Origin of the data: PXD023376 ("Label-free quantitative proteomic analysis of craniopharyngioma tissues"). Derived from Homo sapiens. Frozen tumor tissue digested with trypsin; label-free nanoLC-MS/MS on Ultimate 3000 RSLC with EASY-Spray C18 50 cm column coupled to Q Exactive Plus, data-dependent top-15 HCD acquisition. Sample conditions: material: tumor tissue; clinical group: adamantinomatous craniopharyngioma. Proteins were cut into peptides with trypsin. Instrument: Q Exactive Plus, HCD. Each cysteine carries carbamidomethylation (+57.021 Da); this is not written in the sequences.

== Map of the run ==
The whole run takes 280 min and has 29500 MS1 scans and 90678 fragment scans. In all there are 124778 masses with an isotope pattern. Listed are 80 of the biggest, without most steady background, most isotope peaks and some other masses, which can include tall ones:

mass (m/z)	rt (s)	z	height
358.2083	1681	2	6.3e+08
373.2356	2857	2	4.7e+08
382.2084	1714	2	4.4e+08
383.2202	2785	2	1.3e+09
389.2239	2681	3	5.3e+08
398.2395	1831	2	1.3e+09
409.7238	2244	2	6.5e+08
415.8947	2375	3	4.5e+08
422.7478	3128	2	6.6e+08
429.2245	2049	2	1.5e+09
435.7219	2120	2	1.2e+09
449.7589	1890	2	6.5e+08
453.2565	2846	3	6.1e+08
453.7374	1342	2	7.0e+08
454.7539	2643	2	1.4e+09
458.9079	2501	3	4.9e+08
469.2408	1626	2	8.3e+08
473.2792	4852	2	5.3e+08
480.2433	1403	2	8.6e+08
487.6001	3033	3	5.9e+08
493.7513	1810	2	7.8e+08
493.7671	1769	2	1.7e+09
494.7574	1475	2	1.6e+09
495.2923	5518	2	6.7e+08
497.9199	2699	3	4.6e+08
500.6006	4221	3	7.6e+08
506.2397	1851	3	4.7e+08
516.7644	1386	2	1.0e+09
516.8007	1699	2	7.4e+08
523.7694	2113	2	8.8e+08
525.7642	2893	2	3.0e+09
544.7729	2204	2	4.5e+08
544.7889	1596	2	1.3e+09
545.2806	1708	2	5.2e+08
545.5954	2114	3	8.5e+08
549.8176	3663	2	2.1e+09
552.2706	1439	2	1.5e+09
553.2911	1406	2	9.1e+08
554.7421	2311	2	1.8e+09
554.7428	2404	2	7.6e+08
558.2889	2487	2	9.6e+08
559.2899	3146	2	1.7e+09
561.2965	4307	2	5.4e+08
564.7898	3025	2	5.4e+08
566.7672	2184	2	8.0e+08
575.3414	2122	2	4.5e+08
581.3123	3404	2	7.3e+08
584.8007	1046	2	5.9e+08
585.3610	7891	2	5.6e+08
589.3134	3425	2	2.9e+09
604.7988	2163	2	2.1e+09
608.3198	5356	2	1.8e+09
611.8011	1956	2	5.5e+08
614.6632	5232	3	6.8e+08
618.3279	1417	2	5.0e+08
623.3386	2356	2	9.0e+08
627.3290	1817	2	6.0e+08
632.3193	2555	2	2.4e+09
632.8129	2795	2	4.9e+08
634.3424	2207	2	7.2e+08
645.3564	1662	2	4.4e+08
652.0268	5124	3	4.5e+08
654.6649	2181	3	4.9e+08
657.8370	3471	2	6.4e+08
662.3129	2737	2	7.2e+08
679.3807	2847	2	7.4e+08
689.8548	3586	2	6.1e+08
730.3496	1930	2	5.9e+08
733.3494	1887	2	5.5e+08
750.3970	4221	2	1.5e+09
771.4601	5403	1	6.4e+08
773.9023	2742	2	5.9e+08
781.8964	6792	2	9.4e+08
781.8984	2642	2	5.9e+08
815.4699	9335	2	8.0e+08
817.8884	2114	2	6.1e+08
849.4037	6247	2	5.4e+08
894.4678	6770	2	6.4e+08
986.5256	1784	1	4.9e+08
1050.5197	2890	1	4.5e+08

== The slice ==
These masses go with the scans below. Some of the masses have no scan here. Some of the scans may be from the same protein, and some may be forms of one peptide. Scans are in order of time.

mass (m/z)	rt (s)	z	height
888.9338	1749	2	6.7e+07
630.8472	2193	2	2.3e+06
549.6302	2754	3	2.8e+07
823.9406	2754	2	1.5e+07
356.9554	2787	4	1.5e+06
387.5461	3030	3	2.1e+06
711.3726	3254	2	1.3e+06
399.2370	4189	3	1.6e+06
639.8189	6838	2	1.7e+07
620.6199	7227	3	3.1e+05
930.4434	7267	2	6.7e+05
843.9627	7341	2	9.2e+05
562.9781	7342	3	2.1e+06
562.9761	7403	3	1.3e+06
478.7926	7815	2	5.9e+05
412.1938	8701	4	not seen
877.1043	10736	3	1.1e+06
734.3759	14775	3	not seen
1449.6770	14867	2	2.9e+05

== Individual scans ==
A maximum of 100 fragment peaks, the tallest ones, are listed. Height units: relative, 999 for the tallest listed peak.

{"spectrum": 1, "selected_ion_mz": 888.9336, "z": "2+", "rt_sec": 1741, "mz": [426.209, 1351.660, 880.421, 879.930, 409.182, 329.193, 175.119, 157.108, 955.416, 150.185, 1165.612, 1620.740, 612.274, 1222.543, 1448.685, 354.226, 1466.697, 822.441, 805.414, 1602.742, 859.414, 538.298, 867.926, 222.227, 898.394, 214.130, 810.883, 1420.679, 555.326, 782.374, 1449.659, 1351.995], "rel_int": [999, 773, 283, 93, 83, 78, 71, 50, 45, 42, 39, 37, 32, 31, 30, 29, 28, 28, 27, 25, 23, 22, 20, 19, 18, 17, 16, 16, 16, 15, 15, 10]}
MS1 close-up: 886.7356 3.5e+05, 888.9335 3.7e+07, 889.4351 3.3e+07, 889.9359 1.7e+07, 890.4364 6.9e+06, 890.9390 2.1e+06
Best hit: no confident match

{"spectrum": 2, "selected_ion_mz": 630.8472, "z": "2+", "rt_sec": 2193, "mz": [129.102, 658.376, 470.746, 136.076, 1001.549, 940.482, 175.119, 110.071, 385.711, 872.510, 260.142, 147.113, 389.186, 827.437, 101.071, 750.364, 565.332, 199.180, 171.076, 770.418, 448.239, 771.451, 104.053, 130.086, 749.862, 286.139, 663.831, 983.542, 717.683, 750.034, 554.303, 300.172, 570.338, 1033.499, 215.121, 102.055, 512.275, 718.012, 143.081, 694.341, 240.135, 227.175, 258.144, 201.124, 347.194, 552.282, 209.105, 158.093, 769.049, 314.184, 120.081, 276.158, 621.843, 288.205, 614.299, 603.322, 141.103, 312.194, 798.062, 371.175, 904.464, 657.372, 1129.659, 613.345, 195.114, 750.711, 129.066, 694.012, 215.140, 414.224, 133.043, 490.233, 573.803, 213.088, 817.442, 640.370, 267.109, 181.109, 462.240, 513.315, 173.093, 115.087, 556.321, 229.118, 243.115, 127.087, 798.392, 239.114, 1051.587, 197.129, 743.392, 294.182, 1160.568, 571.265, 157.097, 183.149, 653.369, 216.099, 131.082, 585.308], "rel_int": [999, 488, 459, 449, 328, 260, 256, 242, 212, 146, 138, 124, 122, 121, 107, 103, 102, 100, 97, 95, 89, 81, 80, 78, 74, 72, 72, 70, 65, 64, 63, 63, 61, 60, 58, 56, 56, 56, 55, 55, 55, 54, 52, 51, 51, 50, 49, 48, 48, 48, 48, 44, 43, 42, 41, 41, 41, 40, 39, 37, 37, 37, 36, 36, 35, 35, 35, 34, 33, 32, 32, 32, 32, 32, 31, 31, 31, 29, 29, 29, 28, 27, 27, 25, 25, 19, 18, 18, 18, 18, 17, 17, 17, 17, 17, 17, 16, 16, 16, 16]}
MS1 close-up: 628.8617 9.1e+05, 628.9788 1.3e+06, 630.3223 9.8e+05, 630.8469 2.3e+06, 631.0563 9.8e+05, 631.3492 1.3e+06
Best hit: MKETIPLTAEK, high
Fragment ions:
| m/z | ion |
|---|---|
| 102.055 | immonium E |
| 104.053 | immonium M |
| 129.102 | y1-H2O |
| 130.086 | y1-NH3 |
| 147.113 | y1 |
| 243.115 | b2-NH3 |
| 258.144 | y2-H2O |
| 260.142 | b2 |
| 276.158 | y2 |
| 294.182 | int. TIP-H2O |
| 312.194 | int. TIP |
| 347.194 | y3 |
| 371.175 | b3-H2O |
| 389.186 | b3 |
| 448.239 | y4 |
| 462.240 | a4 |
| 490.233 | b4 |
| 512.275 | int. PLTAE |
| 556.321 | y10-H2O++ |
| 565.332 | y10++ |
| 585.308 | b5-H2O |
| 603.322 | b5 |
| 621.843 | prec-H2O++ |
| 640.370 | y6-H2O |
| 658.376 | y6 |
| 771.451 | y7 |
| 872.510 | y8 |
| 983.542 | y9-H2O |
| 1001.549 | y9 |
| 1129.659 | y10 |

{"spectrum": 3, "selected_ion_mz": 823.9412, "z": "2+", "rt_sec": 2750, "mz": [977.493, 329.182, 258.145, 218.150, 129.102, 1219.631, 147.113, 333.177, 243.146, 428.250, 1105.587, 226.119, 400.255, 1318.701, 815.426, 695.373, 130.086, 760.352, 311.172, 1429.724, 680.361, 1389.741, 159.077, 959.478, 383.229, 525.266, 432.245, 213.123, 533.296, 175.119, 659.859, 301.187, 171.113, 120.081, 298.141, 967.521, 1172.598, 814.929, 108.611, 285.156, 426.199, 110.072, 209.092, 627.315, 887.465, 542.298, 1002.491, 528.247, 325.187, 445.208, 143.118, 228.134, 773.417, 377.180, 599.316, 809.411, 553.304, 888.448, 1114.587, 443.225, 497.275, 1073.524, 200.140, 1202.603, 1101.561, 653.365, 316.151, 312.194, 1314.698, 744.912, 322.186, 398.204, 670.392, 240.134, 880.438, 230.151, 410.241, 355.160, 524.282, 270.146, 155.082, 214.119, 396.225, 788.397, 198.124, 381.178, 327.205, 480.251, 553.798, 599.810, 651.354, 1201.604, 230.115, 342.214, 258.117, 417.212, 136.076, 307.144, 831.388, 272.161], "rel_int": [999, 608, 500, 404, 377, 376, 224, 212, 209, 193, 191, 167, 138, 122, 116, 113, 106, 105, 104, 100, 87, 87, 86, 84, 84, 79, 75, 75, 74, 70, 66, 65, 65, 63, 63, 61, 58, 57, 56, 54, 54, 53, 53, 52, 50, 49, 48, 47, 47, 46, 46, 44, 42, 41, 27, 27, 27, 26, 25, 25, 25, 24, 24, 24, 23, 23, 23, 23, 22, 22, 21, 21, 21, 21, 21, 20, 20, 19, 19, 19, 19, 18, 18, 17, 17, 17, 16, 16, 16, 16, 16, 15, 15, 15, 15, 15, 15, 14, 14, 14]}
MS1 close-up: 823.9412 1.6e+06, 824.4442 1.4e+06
Best hit: TGVAVNKPAEFTVDAK, high
Fragment ions:
| m/z | ion |
|---|---|
| 120.081 | immonium F |
| 129.102 | y1-H2O |
| 130.086 | y1-NH3 |
| 143.118 | int. VA-CO |
| 147.113 | y1 |
| 159.077 | b2 |
| 171.113 | int. VA |
| 200.140 | y2-H2O |
| 214.119 | int. VN |
| 218.150 | y2 |
| 228.134 | int. GVA |
| 230.151 | a3 |
| 240.134 | b3-H2O |
| 243.146 | int. NK |
| 258.145 | b3 |
| 285.156 | int. AVN |
| 298.141 | int. PAE |
| 301.187 | a4 |
| 311.172 | b4-H2O |
| 316.151 | y3-NH3 |
| 327.205 | int. GVAV |
| 329.182 | b4 |
| 333.177 | y3 |
| 342.214 | int. VNK |
| 400.255 | a5 |
| 410.241 | b5-H2O |
| 428.250 | b5 |
| 432.245 | y4 |
| 445.208 | int. PAEF |
| 480.251 | y9-H2O++ |
| 524.282 | b6-H2O |
| 525.266 | b6-NH3 |
| 533.296 | y5 |
| 542.298 | b6 |
| 553.304 | y10++ |
| 599.316 | b12-H2O++ |
| 599.810 | b12-NH3++ |
| 653.365 | b7-NH3 |
| 659.859 | y12++ |
| 670.392 | b7 |
| 680.361 | y6 |
| 695.373 | y13++ |
| 744.912 | y14++ |
| 773.417 | y15++ |
| 809.411 | y7 |
| 814.929 | prec-H2O++ |
| 815.426 | prec-NH3++ |
| 880.438 | y8 |
| 959.478 | y9-H2O |
| 967.521 | b10 |
| 977.493 | y9 |
| 1105.587 | y10 |
| 1114.587 | b11 |
| 1202.603 | y11-NH3 |
| 1219.631 | y11 |
| 1314.698 | b13 |
| 1318.701 | y12 |
| 1389.741 | y13 |
| 1429.724 | b14 |

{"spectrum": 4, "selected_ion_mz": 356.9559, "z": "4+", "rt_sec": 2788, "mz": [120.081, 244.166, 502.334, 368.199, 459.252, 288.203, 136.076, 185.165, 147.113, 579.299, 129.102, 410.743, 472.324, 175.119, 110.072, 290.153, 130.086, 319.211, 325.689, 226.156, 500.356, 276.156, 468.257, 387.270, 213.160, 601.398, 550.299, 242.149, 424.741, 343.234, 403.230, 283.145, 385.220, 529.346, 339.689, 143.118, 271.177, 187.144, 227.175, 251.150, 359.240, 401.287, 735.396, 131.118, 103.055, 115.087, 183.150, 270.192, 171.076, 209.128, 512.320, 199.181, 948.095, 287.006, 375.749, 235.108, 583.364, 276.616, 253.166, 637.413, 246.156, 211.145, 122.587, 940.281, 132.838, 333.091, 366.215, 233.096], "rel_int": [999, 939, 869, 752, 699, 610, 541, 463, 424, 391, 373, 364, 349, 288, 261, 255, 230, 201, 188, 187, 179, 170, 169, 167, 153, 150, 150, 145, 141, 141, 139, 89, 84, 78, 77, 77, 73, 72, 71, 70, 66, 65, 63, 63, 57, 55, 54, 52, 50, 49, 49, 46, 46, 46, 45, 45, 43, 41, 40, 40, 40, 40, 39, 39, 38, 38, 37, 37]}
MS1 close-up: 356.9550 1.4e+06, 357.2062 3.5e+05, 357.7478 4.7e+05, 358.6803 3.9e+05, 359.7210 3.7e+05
Best hit: LRN[+0.9840]GHVGISFVPK, fairly high
Fragment ions:
| m/z | ion |
|---|---|
| 110.072 | immonium H |
| 120.081 | immonium F |
| 122.587 | y2++ |
| 129.102 | y1-H2O |
| 130.086 | y1-NH3 |
| 147.113 | y1 |
| 226.156 | y2-H2O |
| 235.108 | int. SF |
| 244.166 | y2 |
| 253.166 | b2-NH3 |
| 270.192 | b2 |
| 290.153 | b5++ |
| 339.689 | b6++ |
| 343.234 | y3 |
| 368.199 | b7++ |
| 385.220 | b3 |
| 424.741 | b8++ |
| 459.252 | b9-H2O++ |
| 468.257 | b9++ |
| 579.299 | b5 |
| 735.396 | b7 |

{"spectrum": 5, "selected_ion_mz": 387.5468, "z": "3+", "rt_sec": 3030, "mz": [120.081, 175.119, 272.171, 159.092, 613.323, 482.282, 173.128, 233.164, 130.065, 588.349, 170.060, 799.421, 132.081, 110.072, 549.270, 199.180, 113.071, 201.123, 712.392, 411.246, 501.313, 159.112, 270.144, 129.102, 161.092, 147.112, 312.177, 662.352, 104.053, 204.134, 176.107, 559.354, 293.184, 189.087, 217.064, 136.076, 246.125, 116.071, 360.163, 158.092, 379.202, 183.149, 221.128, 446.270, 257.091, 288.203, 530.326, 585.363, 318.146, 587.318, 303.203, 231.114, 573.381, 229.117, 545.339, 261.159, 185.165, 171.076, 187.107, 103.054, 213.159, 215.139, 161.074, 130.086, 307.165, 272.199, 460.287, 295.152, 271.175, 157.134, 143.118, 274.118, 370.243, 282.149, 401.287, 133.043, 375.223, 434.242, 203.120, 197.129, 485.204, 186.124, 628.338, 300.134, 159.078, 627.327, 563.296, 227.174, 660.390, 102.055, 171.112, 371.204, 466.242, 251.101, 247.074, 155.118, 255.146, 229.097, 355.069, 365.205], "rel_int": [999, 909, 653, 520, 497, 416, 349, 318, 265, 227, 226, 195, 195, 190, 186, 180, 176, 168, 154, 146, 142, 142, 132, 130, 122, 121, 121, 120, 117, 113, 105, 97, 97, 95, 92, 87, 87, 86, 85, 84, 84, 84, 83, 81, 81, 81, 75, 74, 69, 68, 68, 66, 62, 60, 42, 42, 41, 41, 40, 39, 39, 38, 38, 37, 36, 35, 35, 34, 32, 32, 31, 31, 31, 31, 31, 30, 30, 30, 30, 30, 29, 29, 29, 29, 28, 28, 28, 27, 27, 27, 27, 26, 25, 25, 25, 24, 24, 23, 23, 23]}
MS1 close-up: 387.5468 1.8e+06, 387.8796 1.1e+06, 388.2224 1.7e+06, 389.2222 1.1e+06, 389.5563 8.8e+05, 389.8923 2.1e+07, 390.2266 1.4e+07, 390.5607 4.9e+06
Best hit: LFTSVMAVHR, high
Fragment ions:
| m/z | ion |
|---|---|
| 104.053 | immonium M |
| 110.072 | immonium H |
| 120.081 | immonium F |
| 158.092 | y1-NH3 |
| 175.119 | y1 |
| 233.164 | a2 |
| 261.159 | b2 |
| 295.152 | y2-NH3 |
| 307.165 | y5++ |
| 312.177 | y2 |
| 318.146 | int. SVM |
| 411.246 | y3 |
| 482.282 | y4 |
| 613.323 | y5 |
| 712.392 | y6 |
| 799.421 | y7 |
Another precursor seems to contribute: LLDMVGK [z=2] - y1 147.112, y2 204.134, b2 227.174, y3 303.203, y4 434.242, y5 549.270, y6 662.352

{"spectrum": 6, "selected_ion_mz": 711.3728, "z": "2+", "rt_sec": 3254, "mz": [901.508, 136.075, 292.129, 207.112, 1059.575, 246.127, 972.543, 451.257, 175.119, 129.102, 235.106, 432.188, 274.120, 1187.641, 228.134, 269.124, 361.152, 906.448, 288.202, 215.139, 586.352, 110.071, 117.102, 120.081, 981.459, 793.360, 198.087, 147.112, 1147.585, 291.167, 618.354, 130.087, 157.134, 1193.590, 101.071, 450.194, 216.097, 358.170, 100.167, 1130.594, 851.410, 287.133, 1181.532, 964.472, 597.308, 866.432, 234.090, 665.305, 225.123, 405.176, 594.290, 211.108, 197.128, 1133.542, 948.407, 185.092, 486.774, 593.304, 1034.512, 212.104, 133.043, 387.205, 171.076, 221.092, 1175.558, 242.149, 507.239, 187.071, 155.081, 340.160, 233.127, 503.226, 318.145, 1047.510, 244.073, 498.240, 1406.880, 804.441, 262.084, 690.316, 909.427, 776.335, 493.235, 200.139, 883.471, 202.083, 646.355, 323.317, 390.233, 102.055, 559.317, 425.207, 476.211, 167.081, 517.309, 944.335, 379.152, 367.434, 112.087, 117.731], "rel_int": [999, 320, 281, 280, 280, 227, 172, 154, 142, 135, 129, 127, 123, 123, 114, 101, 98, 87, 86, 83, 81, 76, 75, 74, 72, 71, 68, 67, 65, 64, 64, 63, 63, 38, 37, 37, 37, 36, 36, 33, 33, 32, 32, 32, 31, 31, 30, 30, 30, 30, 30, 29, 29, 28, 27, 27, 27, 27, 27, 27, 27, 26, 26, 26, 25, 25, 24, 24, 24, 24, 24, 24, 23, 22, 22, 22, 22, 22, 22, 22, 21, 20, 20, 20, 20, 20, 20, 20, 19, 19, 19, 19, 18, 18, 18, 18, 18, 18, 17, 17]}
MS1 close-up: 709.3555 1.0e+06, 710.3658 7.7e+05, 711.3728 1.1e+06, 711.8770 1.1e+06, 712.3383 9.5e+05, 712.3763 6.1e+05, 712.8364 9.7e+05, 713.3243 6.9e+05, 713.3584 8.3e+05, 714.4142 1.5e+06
Best hit: AYGASAPSVTSAALR, high
Fragment ions:
| m/z | ion |
|---|---|
| 112.087 | immonium R-NH3 |
| 136.075 | immonium Y |
| 167.081 | int. PS-H2O |
| 175.119 | y1 |
| 185.092 | int. PS |
| 198.087 | int. GAS-H2O |
| 207.112 | a2 |
| 216.097 | int. GAS |
| 221.092 | int. YG |
| 235.106 | b2 |
| 274.120 | b3-H2O |
| 287.133 | int. GASA |
| 288.202 | y2 |
| 292.129 | b3 |
| 432.188 | b5-H2O |
| 450.194 | b5 |
| 451.257 | y9++ |
| 486.774 | y10++ |
| 503.226 | b6-H2O |
| 517.309 | y5 |
| 618.354 | y6 |
| 804.441 | y8 |
| 901.508 | y9 |
| 972.543 | y10 |
| 1059.575 | y11 |
| 1130.594 | y12 |
| 1187.641 | y13 |

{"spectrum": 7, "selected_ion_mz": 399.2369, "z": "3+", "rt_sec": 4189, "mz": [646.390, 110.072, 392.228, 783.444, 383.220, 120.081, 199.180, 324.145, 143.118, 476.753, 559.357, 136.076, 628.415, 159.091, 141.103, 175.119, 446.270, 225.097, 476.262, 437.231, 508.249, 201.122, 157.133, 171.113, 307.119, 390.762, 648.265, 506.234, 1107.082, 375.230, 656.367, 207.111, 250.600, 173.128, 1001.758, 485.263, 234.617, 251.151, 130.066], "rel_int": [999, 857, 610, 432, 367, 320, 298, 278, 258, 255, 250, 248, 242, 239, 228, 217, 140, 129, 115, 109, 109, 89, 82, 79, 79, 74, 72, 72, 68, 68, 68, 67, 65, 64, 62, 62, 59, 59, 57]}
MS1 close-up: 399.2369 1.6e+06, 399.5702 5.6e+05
Best hit: ILWHSLALSR, high
Fragment ions:
| m/z | ion |
|---|---|
| 110.072 | immonium H |
| 159.091 | immonium W |
| 173.128 | int. SL-CO |
| 175.119 | y1 |
| 199.180 | a2 |
| 201.122 | int. SL |
| 225.097 | int. HS |
| 324.145 | int. WH |
| 375.230 | y3 |
| 383.220 | y7-H2O++ |
| 392.228 | y7++ |
| 437.231 | int. LWH |
| 446.270 | y4 |
| 476.262 | y8-H2O++ |
| 476.753 | y8-NH3++ |
| 485.263 | y8++ |
| 559.357 | y5 |
| 646.390 | y6 |
| 783.444 | y7 |

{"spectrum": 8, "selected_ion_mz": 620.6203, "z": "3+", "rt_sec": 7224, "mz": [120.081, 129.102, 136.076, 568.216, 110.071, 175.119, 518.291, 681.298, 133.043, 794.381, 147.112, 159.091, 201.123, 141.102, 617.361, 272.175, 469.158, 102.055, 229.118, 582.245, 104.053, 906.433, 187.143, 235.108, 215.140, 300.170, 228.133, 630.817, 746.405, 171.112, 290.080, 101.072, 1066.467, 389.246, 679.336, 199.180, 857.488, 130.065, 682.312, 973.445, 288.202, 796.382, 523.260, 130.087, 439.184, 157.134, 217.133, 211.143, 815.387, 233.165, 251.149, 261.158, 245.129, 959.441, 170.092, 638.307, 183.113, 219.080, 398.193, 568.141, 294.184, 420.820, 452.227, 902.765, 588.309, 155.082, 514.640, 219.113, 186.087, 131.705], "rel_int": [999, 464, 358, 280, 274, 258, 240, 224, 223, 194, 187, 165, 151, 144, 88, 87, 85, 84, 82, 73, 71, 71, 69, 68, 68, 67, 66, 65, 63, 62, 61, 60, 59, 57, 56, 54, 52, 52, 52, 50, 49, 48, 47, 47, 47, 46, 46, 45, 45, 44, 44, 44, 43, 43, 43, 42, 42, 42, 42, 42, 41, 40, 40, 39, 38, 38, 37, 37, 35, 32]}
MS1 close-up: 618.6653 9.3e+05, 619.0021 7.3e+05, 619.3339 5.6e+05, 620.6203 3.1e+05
Best hit: [+42.0106]-MEHQLLCCEVETIR, high
Fragment ions:
| m/z | ion |
|---|---|
| 101.072 | immonium Q |
| 102.055 | immonium E |
| 104.053 | immonium M |
| 110.071 | immonium H |
| 133.043 | immonium C(cam) |
| 175.119 | y1 |
| 288.202 | y2 |
| 389.246 | y3 |
| 518.291 | y4 |
| 568.216 | b4 |
| 617.361 | y5 |
| 638.307 | y10-NH3++ |
| 681.298 | b5 |
| 746.405 | y6 |
| 794.381 | b6 |
| 906.433 | y7 |
| 1066.467 | y8 |

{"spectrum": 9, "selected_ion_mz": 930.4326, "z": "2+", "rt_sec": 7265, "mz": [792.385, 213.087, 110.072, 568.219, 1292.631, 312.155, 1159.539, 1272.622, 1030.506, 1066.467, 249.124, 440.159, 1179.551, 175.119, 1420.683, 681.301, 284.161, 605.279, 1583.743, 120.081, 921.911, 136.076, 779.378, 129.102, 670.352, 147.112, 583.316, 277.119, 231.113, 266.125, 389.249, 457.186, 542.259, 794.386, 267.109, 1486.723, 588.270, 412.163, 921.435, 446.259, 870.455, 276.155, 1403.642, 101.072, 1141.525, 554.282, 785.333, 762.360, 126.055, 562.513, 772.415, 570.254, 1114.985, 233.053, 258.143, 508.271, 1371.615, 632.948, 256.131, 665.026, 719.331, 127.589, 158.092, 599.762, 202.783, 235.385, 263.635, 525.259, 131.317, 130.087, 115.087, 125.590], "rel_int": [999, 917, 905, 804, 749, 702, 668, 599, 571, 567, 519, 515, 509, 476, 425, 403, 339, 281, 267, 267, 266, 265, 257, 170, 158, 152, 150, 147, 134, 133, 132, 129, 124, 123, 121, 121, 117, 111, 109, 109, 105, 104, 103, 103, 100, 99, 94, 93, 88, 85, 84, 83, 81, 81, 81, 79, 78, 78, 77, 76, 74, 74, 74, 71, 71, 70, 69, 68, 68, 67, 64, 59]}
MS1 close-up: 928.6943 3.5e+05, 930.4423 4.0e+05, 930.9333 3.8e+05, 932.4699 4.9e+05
Same neutral mass as scan 8, at another charge. The peaks in common include that scan's b4, b5, b6, y1, y3 and y8.
Best hit: [+42.0106]-MEHQLLCCEVETIR, fairly high
Fragment ions:
| m/z | ion |
|---|---|
| 101.072 | immonium Q |
| 110.072 | immonium H |
| 158.092 | y1-NH3 |
| 175.119 | y1 |
| 389.249 | y3 |
| 412.163 | a3 |
| 440.159 | b3 |
| 568.219 | b4 |
| 681.301 | b5 |
| 779.378 | y12++ |
| 794.386 | b6 |
| 921.911 | prec-NH3++ |
| 1066.467 | y8 |
| 1179.551 | y9 |
| 1292.631 | y10 |
| 1420.683 | y11 |

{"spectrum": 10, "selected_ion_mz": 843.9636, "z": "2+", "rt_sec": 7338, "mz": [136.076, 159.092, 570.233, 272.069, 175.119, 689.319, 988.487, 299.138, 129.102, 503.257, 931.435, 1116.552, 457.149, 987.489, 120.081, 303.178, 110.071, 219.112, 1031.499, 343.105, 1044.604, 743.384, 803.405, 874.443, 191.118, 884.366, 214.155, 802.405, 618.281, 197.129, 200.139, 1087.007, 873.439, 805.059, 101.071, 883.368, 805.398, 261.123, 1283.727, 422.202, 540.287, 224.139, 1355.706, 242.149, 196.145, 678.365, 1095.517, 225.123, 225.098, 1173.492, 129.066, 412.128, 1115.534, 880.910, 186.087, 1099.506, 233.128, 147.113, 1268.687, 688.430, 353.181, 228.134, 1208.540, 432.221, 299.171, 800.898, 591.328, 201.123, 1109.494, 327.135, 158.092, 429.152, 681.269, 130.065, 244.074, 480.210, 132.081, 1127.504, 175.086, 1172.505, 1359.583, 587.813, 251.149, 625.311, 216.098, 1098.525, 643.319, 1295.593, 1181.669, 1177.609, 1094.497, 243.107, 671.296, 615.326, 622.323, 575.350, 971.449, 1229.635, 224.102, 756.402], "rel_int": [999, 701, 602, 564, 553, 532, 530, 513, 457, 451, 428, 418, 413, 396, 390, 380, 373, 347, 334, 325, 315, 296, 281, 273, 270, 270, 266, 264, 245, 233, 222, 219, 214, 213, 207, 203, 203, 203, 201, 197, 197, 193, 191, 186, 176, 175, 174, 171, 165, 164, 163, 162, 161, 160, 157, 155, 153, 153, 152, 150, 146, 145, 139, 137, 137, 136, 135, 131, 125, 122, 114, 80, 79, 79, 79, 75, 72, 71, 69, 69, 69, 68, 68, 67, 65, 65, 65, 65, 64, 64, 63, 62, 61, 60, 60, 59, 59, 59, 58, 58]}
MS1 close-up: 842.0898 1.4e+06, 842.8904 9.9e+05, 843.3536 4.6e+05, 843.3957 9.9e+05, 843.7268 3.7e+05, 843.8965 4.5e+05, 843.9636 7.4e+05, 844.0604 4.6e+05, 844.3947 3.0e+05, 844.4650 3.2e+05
Best hit: AFLSSHLQDLSTIVR, high
Fragment ions:
| m/z | ion |
|---|---|
| 101.071 | immonium Q |
| 110.071 | immonium H |
| 120.081 | immonium F |
| 158.092 | y1-NH3 |
| 175.119 | y1 |
| 191.118 | a2 |
| 219.112 | b2 |
| 575.350 | y5 |
| 591.328 | y10++ |
| 615.326 | a6 |
| 625.311 | b6-H2O |
| 643.319 | b6 |
| 678.365 | y12++ |
| 688.430 | y6 |
| 756.402 | b7 |
| 1044.604 | y9 |
| 1181.669 | y10 |
| 1268.687 | y11 |

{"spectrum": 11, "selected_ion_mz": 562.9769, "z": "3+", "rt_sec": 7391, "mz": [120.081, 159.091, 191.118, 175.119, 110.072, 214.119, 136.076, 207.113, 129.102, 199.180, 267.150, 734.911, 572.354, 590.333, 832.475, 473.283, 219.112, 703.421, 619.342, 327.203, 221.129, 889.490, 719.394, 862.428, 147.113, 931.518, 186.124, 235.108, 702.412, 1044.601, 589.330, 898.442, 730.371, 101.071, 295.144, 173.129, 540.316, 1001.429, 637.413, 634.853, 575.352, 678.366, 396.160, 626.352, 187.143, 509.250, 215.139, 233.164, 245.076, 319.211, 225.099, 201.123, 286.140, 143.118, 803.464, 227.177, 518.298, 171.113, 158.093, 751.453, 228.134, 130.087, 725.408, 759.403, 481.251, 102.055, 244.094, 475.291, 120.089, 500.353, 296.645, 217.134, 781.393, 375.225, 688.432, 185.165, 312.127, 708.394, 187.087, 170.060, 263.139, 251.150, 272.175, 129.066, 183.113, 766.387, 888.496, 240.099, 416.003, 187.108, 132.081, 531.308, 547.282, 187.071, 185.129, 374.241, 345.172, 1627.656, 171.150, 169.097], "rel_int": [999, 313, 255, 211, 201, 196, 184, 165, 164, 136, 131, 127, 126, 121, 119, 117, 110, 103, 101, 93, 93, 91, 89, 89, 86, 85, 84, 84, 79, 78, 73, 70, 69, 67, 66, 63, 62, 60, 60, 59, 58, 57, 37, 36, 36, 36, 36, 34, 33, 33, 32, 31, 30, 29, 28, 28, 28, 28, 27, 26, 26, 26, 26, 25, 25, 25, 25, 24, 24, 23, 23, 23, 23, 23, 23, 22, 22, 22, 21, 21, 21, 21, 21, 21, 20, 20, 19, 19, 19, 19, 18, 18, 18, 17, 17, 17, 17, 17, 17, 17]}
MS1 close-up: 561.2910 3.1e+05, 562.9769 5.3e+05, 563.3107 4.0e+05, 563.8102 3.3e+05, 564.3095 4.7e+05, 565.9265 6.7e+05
Same neutral mass as scan 10, in a different charge state. Shared peaks include scan 10's b2, y1, y5, y6, y9 and y12++.
Best hit: AFLSSHLQDLSTIVR, high
Fragment ions:
| m/z | ion |
|---|---|
| 101.071 | immonium Q |
| 110.072 | immonium H |
| 120.081 | immonium F |
| 158.093 | y1-NH3 |
| 175.119 | y1 |
| 191.118 | a2 |
| 219.112 | b2 |
| 575.352 | y5 |
| 634.853 | y11++ |
| 678.366 | y12++ |
| 688.432 | y6 |
| 734.911 | y13++ |
| 803.464 | y7 |
| 931.518 | y8 |
| 1044.601 | y9 |

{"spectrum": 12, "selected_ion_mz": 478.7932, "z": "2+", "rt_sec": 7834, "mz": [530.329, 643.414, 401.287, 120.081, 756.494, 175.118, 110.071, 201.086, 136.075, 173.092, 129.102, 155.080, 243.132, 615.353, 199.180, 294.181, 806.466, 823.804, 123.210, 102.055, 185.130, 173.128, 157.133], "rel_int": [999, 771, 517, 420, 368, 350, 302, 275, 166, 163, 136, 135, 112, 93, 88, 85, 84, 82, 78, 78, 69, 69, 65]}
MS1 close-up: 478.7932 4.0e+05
Best hit: EALLELLR, high
Fragment ions:
| m/z | ion |
|---|---|
| 102.055 | a1 |
| 173.092 | a2 |
| 175.118 | y1 |
| 201.086 | b2 |
| 243.132 | int. LE |
| 401.287 | y3 |
| 530.329 | y4 |
| 643.414 | y5 |
| 756.494 | y6 |

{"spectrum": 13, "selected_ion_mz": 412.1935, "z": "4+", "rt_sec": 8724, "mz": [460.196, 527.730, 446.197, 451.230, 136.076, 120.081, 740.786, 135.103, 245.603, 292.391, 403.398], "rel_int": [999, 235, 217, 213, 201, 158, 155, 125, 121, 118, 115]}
Best hit: no peptide assigned

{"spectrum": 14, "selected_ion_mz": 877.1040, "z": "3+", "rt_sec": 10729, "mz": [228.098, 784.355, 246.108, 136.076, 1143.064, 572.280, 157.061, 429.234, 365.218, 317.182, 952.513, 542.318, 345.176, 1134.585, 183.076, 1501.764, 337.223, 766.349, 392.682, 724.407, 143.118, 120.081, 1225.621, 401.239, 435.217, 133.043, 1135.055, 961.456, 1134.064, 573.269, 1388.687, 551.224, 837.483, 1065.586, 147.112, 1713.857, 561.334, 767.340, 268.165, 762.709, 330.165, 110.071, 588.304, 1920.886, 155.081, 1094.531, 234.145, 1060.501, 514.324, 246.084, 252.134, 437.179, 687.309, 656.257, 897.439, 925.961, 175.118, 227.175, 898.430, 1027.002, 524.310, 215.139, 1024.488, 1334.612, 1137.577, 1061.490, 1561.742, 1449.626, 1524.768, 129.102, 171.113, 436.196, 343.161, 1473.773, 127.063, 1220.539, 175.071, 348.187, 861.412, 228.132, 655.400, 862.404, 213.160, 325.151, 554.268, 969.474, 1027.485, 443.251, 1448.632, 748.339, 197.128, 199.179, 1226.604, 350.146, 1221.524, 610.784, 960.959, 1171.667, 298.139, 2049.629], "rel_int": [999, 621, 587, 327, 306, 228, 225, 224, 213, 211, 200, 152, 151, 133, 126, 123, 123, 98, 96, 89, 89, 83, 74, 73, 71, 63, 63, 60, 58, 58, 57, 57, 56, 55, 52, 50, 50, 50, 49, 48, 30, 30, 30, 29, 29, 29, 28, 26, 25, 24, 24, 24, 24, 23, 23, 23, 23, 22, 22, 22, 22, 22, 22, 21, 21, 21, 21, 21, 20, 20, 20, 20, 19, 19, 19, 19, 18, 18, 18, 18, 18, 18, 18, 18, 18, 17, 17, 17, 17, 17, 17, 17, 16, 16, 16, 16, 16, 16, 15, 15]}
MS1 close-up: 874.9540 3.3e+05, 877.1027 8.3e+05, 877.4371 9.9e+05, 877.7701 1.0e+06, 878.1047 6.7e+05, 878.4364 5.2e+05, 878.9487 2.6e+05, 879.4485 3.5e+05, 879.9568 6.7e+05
Best hit: SSAVPPGLPVYLDLCYIPN[+0.9840]HSNSK, high
Fragment ions:
| m/z | ion |
|---|---|
| 110.071 | immonium H |
| 129.102 | y1-H2O |
| 133.043 | immonium C(cam) |
| 136.076 | immonium Y |
| 143.118 | int. AV-CO |
| 147.112 | y1 |
| 155.081 | int. PG |
| 157.061 | b2-H2O |
| 171.113 | int. AV |
| 175.071 | b2 |
| 197.128 | int. VP |
| 228.098 | b3-H2O |
| 234.145 | y2 |
| 246.108 | b3 |
| 252.134 | int. PPG |
| 268.165 | int. AVP |
| 317.182 | a4 |
| 345.176 | b4 |
| 348.187 | y3 |
| 350.146 | int. PN[+0.9840]H |
| 365.218 | int. AVPP |
| 392.682 | y7++ |
| 435.217 | y4 |
| 437.179 | int. PN[+0.9840]HS |
| 551.224 | int. PN[+0.9840]HSN |
| 554.268 | y5-H2O |
| 561.334 | int. PPGLPV |
| 572.280 | y5 |
| 588.304 | int. PVYLD |
| 687.309 | y6 |
| 766.349 | y7-H2O |
| 784.355 | y7 |
| 897.439 | y8 |
| 960.959 | y16++ |
| 1060.501 | y9 |
| 1094.531 | y19++ |
| 1134.064 | y20-H2O++ |
| 1143.064 | y20++ |
| 1220.539 | y10 |
| 1448.632 | y12 |
| 1449.626 | y12 isotope |
| 1561.742 | y13 |

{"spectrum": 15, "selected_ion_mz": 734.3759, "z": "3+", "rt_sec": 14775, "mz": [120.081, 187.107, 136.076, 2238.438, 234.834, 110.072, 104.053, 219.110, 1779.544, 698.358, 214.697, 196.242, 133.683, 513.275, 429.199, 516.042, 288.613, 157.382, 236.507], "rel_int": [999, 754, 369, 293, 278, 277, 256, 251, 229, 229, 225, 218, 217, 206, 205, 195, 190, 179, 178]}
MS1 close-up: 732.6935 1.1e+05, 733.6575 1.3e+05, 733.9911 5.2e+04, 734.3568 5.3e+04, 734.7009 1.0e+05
Best hit: unassigned

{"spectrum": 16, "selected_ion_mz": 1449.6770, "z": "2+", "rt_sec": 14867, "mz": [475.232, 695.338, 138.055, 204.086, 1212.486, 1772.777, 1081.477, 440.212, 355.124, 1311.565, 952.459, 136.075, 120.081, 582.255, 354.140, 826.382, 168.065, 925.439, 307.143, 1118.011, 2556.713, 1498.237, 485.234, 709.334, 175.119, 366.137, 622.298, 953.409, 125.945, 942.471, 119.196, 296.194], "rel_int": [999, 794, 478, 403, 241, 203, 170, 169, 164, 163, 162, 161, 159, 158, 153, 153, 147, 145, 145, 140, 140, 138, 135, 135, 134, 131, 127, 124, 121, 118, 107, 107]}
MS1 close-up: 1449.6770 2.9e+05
Best hit: QQDLNIMVLASSSTVVMQDESFPACK, fairly high
Fragment ions:
| m/z | ion |
|---|---|
| 120.081 | immonium F |
| 307.143 | y2 |
| 354.140 | b3-H2O |
| 355.124 | b3-NH3 |
| 475.232 | y4 |
| 485.234 | b4 |
| 582.255 | b5-NH3 |
| 622.298 | y5 |
| 695.338 | b6-NH3 |
| 709.334 | y6 |
| 826.382 | b7-NH3 |
| 925.439 | b8-NH3 |
| 942.471 | b8 |
| 953.409 | y8 |
| 1212.486 | y10 |
| 1311.565 | y11 |
| 1772.777 | y16 |

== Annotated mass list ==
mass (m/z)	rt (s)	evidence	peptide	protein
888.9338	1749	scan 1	unknown	-
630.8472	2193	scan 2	MKETIPLTAEK	CCND1
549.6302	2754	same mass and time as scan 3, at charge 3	TGVAVNKPAEFTVDAK	FLNA
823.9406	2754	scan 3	TGVAVNKPAEFTVDAK	FLNA
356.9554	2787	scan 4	LRN[+0.9840]GHVGISFVPK	FLNA
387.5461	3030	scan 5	LFTSVMAVHR	BBS5
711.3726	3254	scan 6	AYGASAPSVTSAALR	AKR7A2
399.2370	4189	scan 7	ILWHSLALSR	BBS5
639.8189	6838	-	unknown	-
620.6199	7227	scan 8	[+42.0106]-MEHQLLCCEVETIR	CCND1
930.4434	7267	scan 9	[+42.0106]-MEHQLLCCEVETIR	CCND1
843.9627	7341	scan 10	AFLSSHLQDLSTIVR	COL15A1
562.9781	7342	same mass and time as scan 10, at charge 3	AFLSSHLQDLSTIVR	COL15A1
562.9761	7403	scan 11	AFLSSHLQDLSTIVR	COL15A1
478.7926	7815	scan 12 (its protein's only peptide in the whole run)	EALLELLR	BYSL (rests on one peptide)
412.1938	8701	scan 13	unknown	-
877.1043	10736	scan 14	SSAVPPGLPVYLDLCYIPN[+0.9840]HSNSK	MAP1B
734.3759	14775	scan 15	unknown	-
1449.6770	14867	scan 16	QQDLNIMVLASSSTVVMQDESFPACK	MAP1B

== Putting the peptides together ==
- Scans 2, 8 and 9: 2 peptides of G1/S-specific cyclin-D1 (CCND1, P24385). These scans cover residues 1-14 and 113-123 of its 295 residues.
- Scans 3 and 4: 2 peptides of Filamin-A (FLNA, P21333). These scans cover residues 685-700 and 2002-2014 of its 2647 residues.
- Scans 5 and 7: 2 peptides of BBSome complex member BBS5 (BBS5, Q8N3I7). These scans cover residues 57-66 and 120-129 of its 341 residues.
- Scans 14 and 16: 2 peptides of Microtubule-associated protein 1B (MAP1B, P46821). These scans cover residues 2347-2370 and 2440-2465 of its 2468 residues.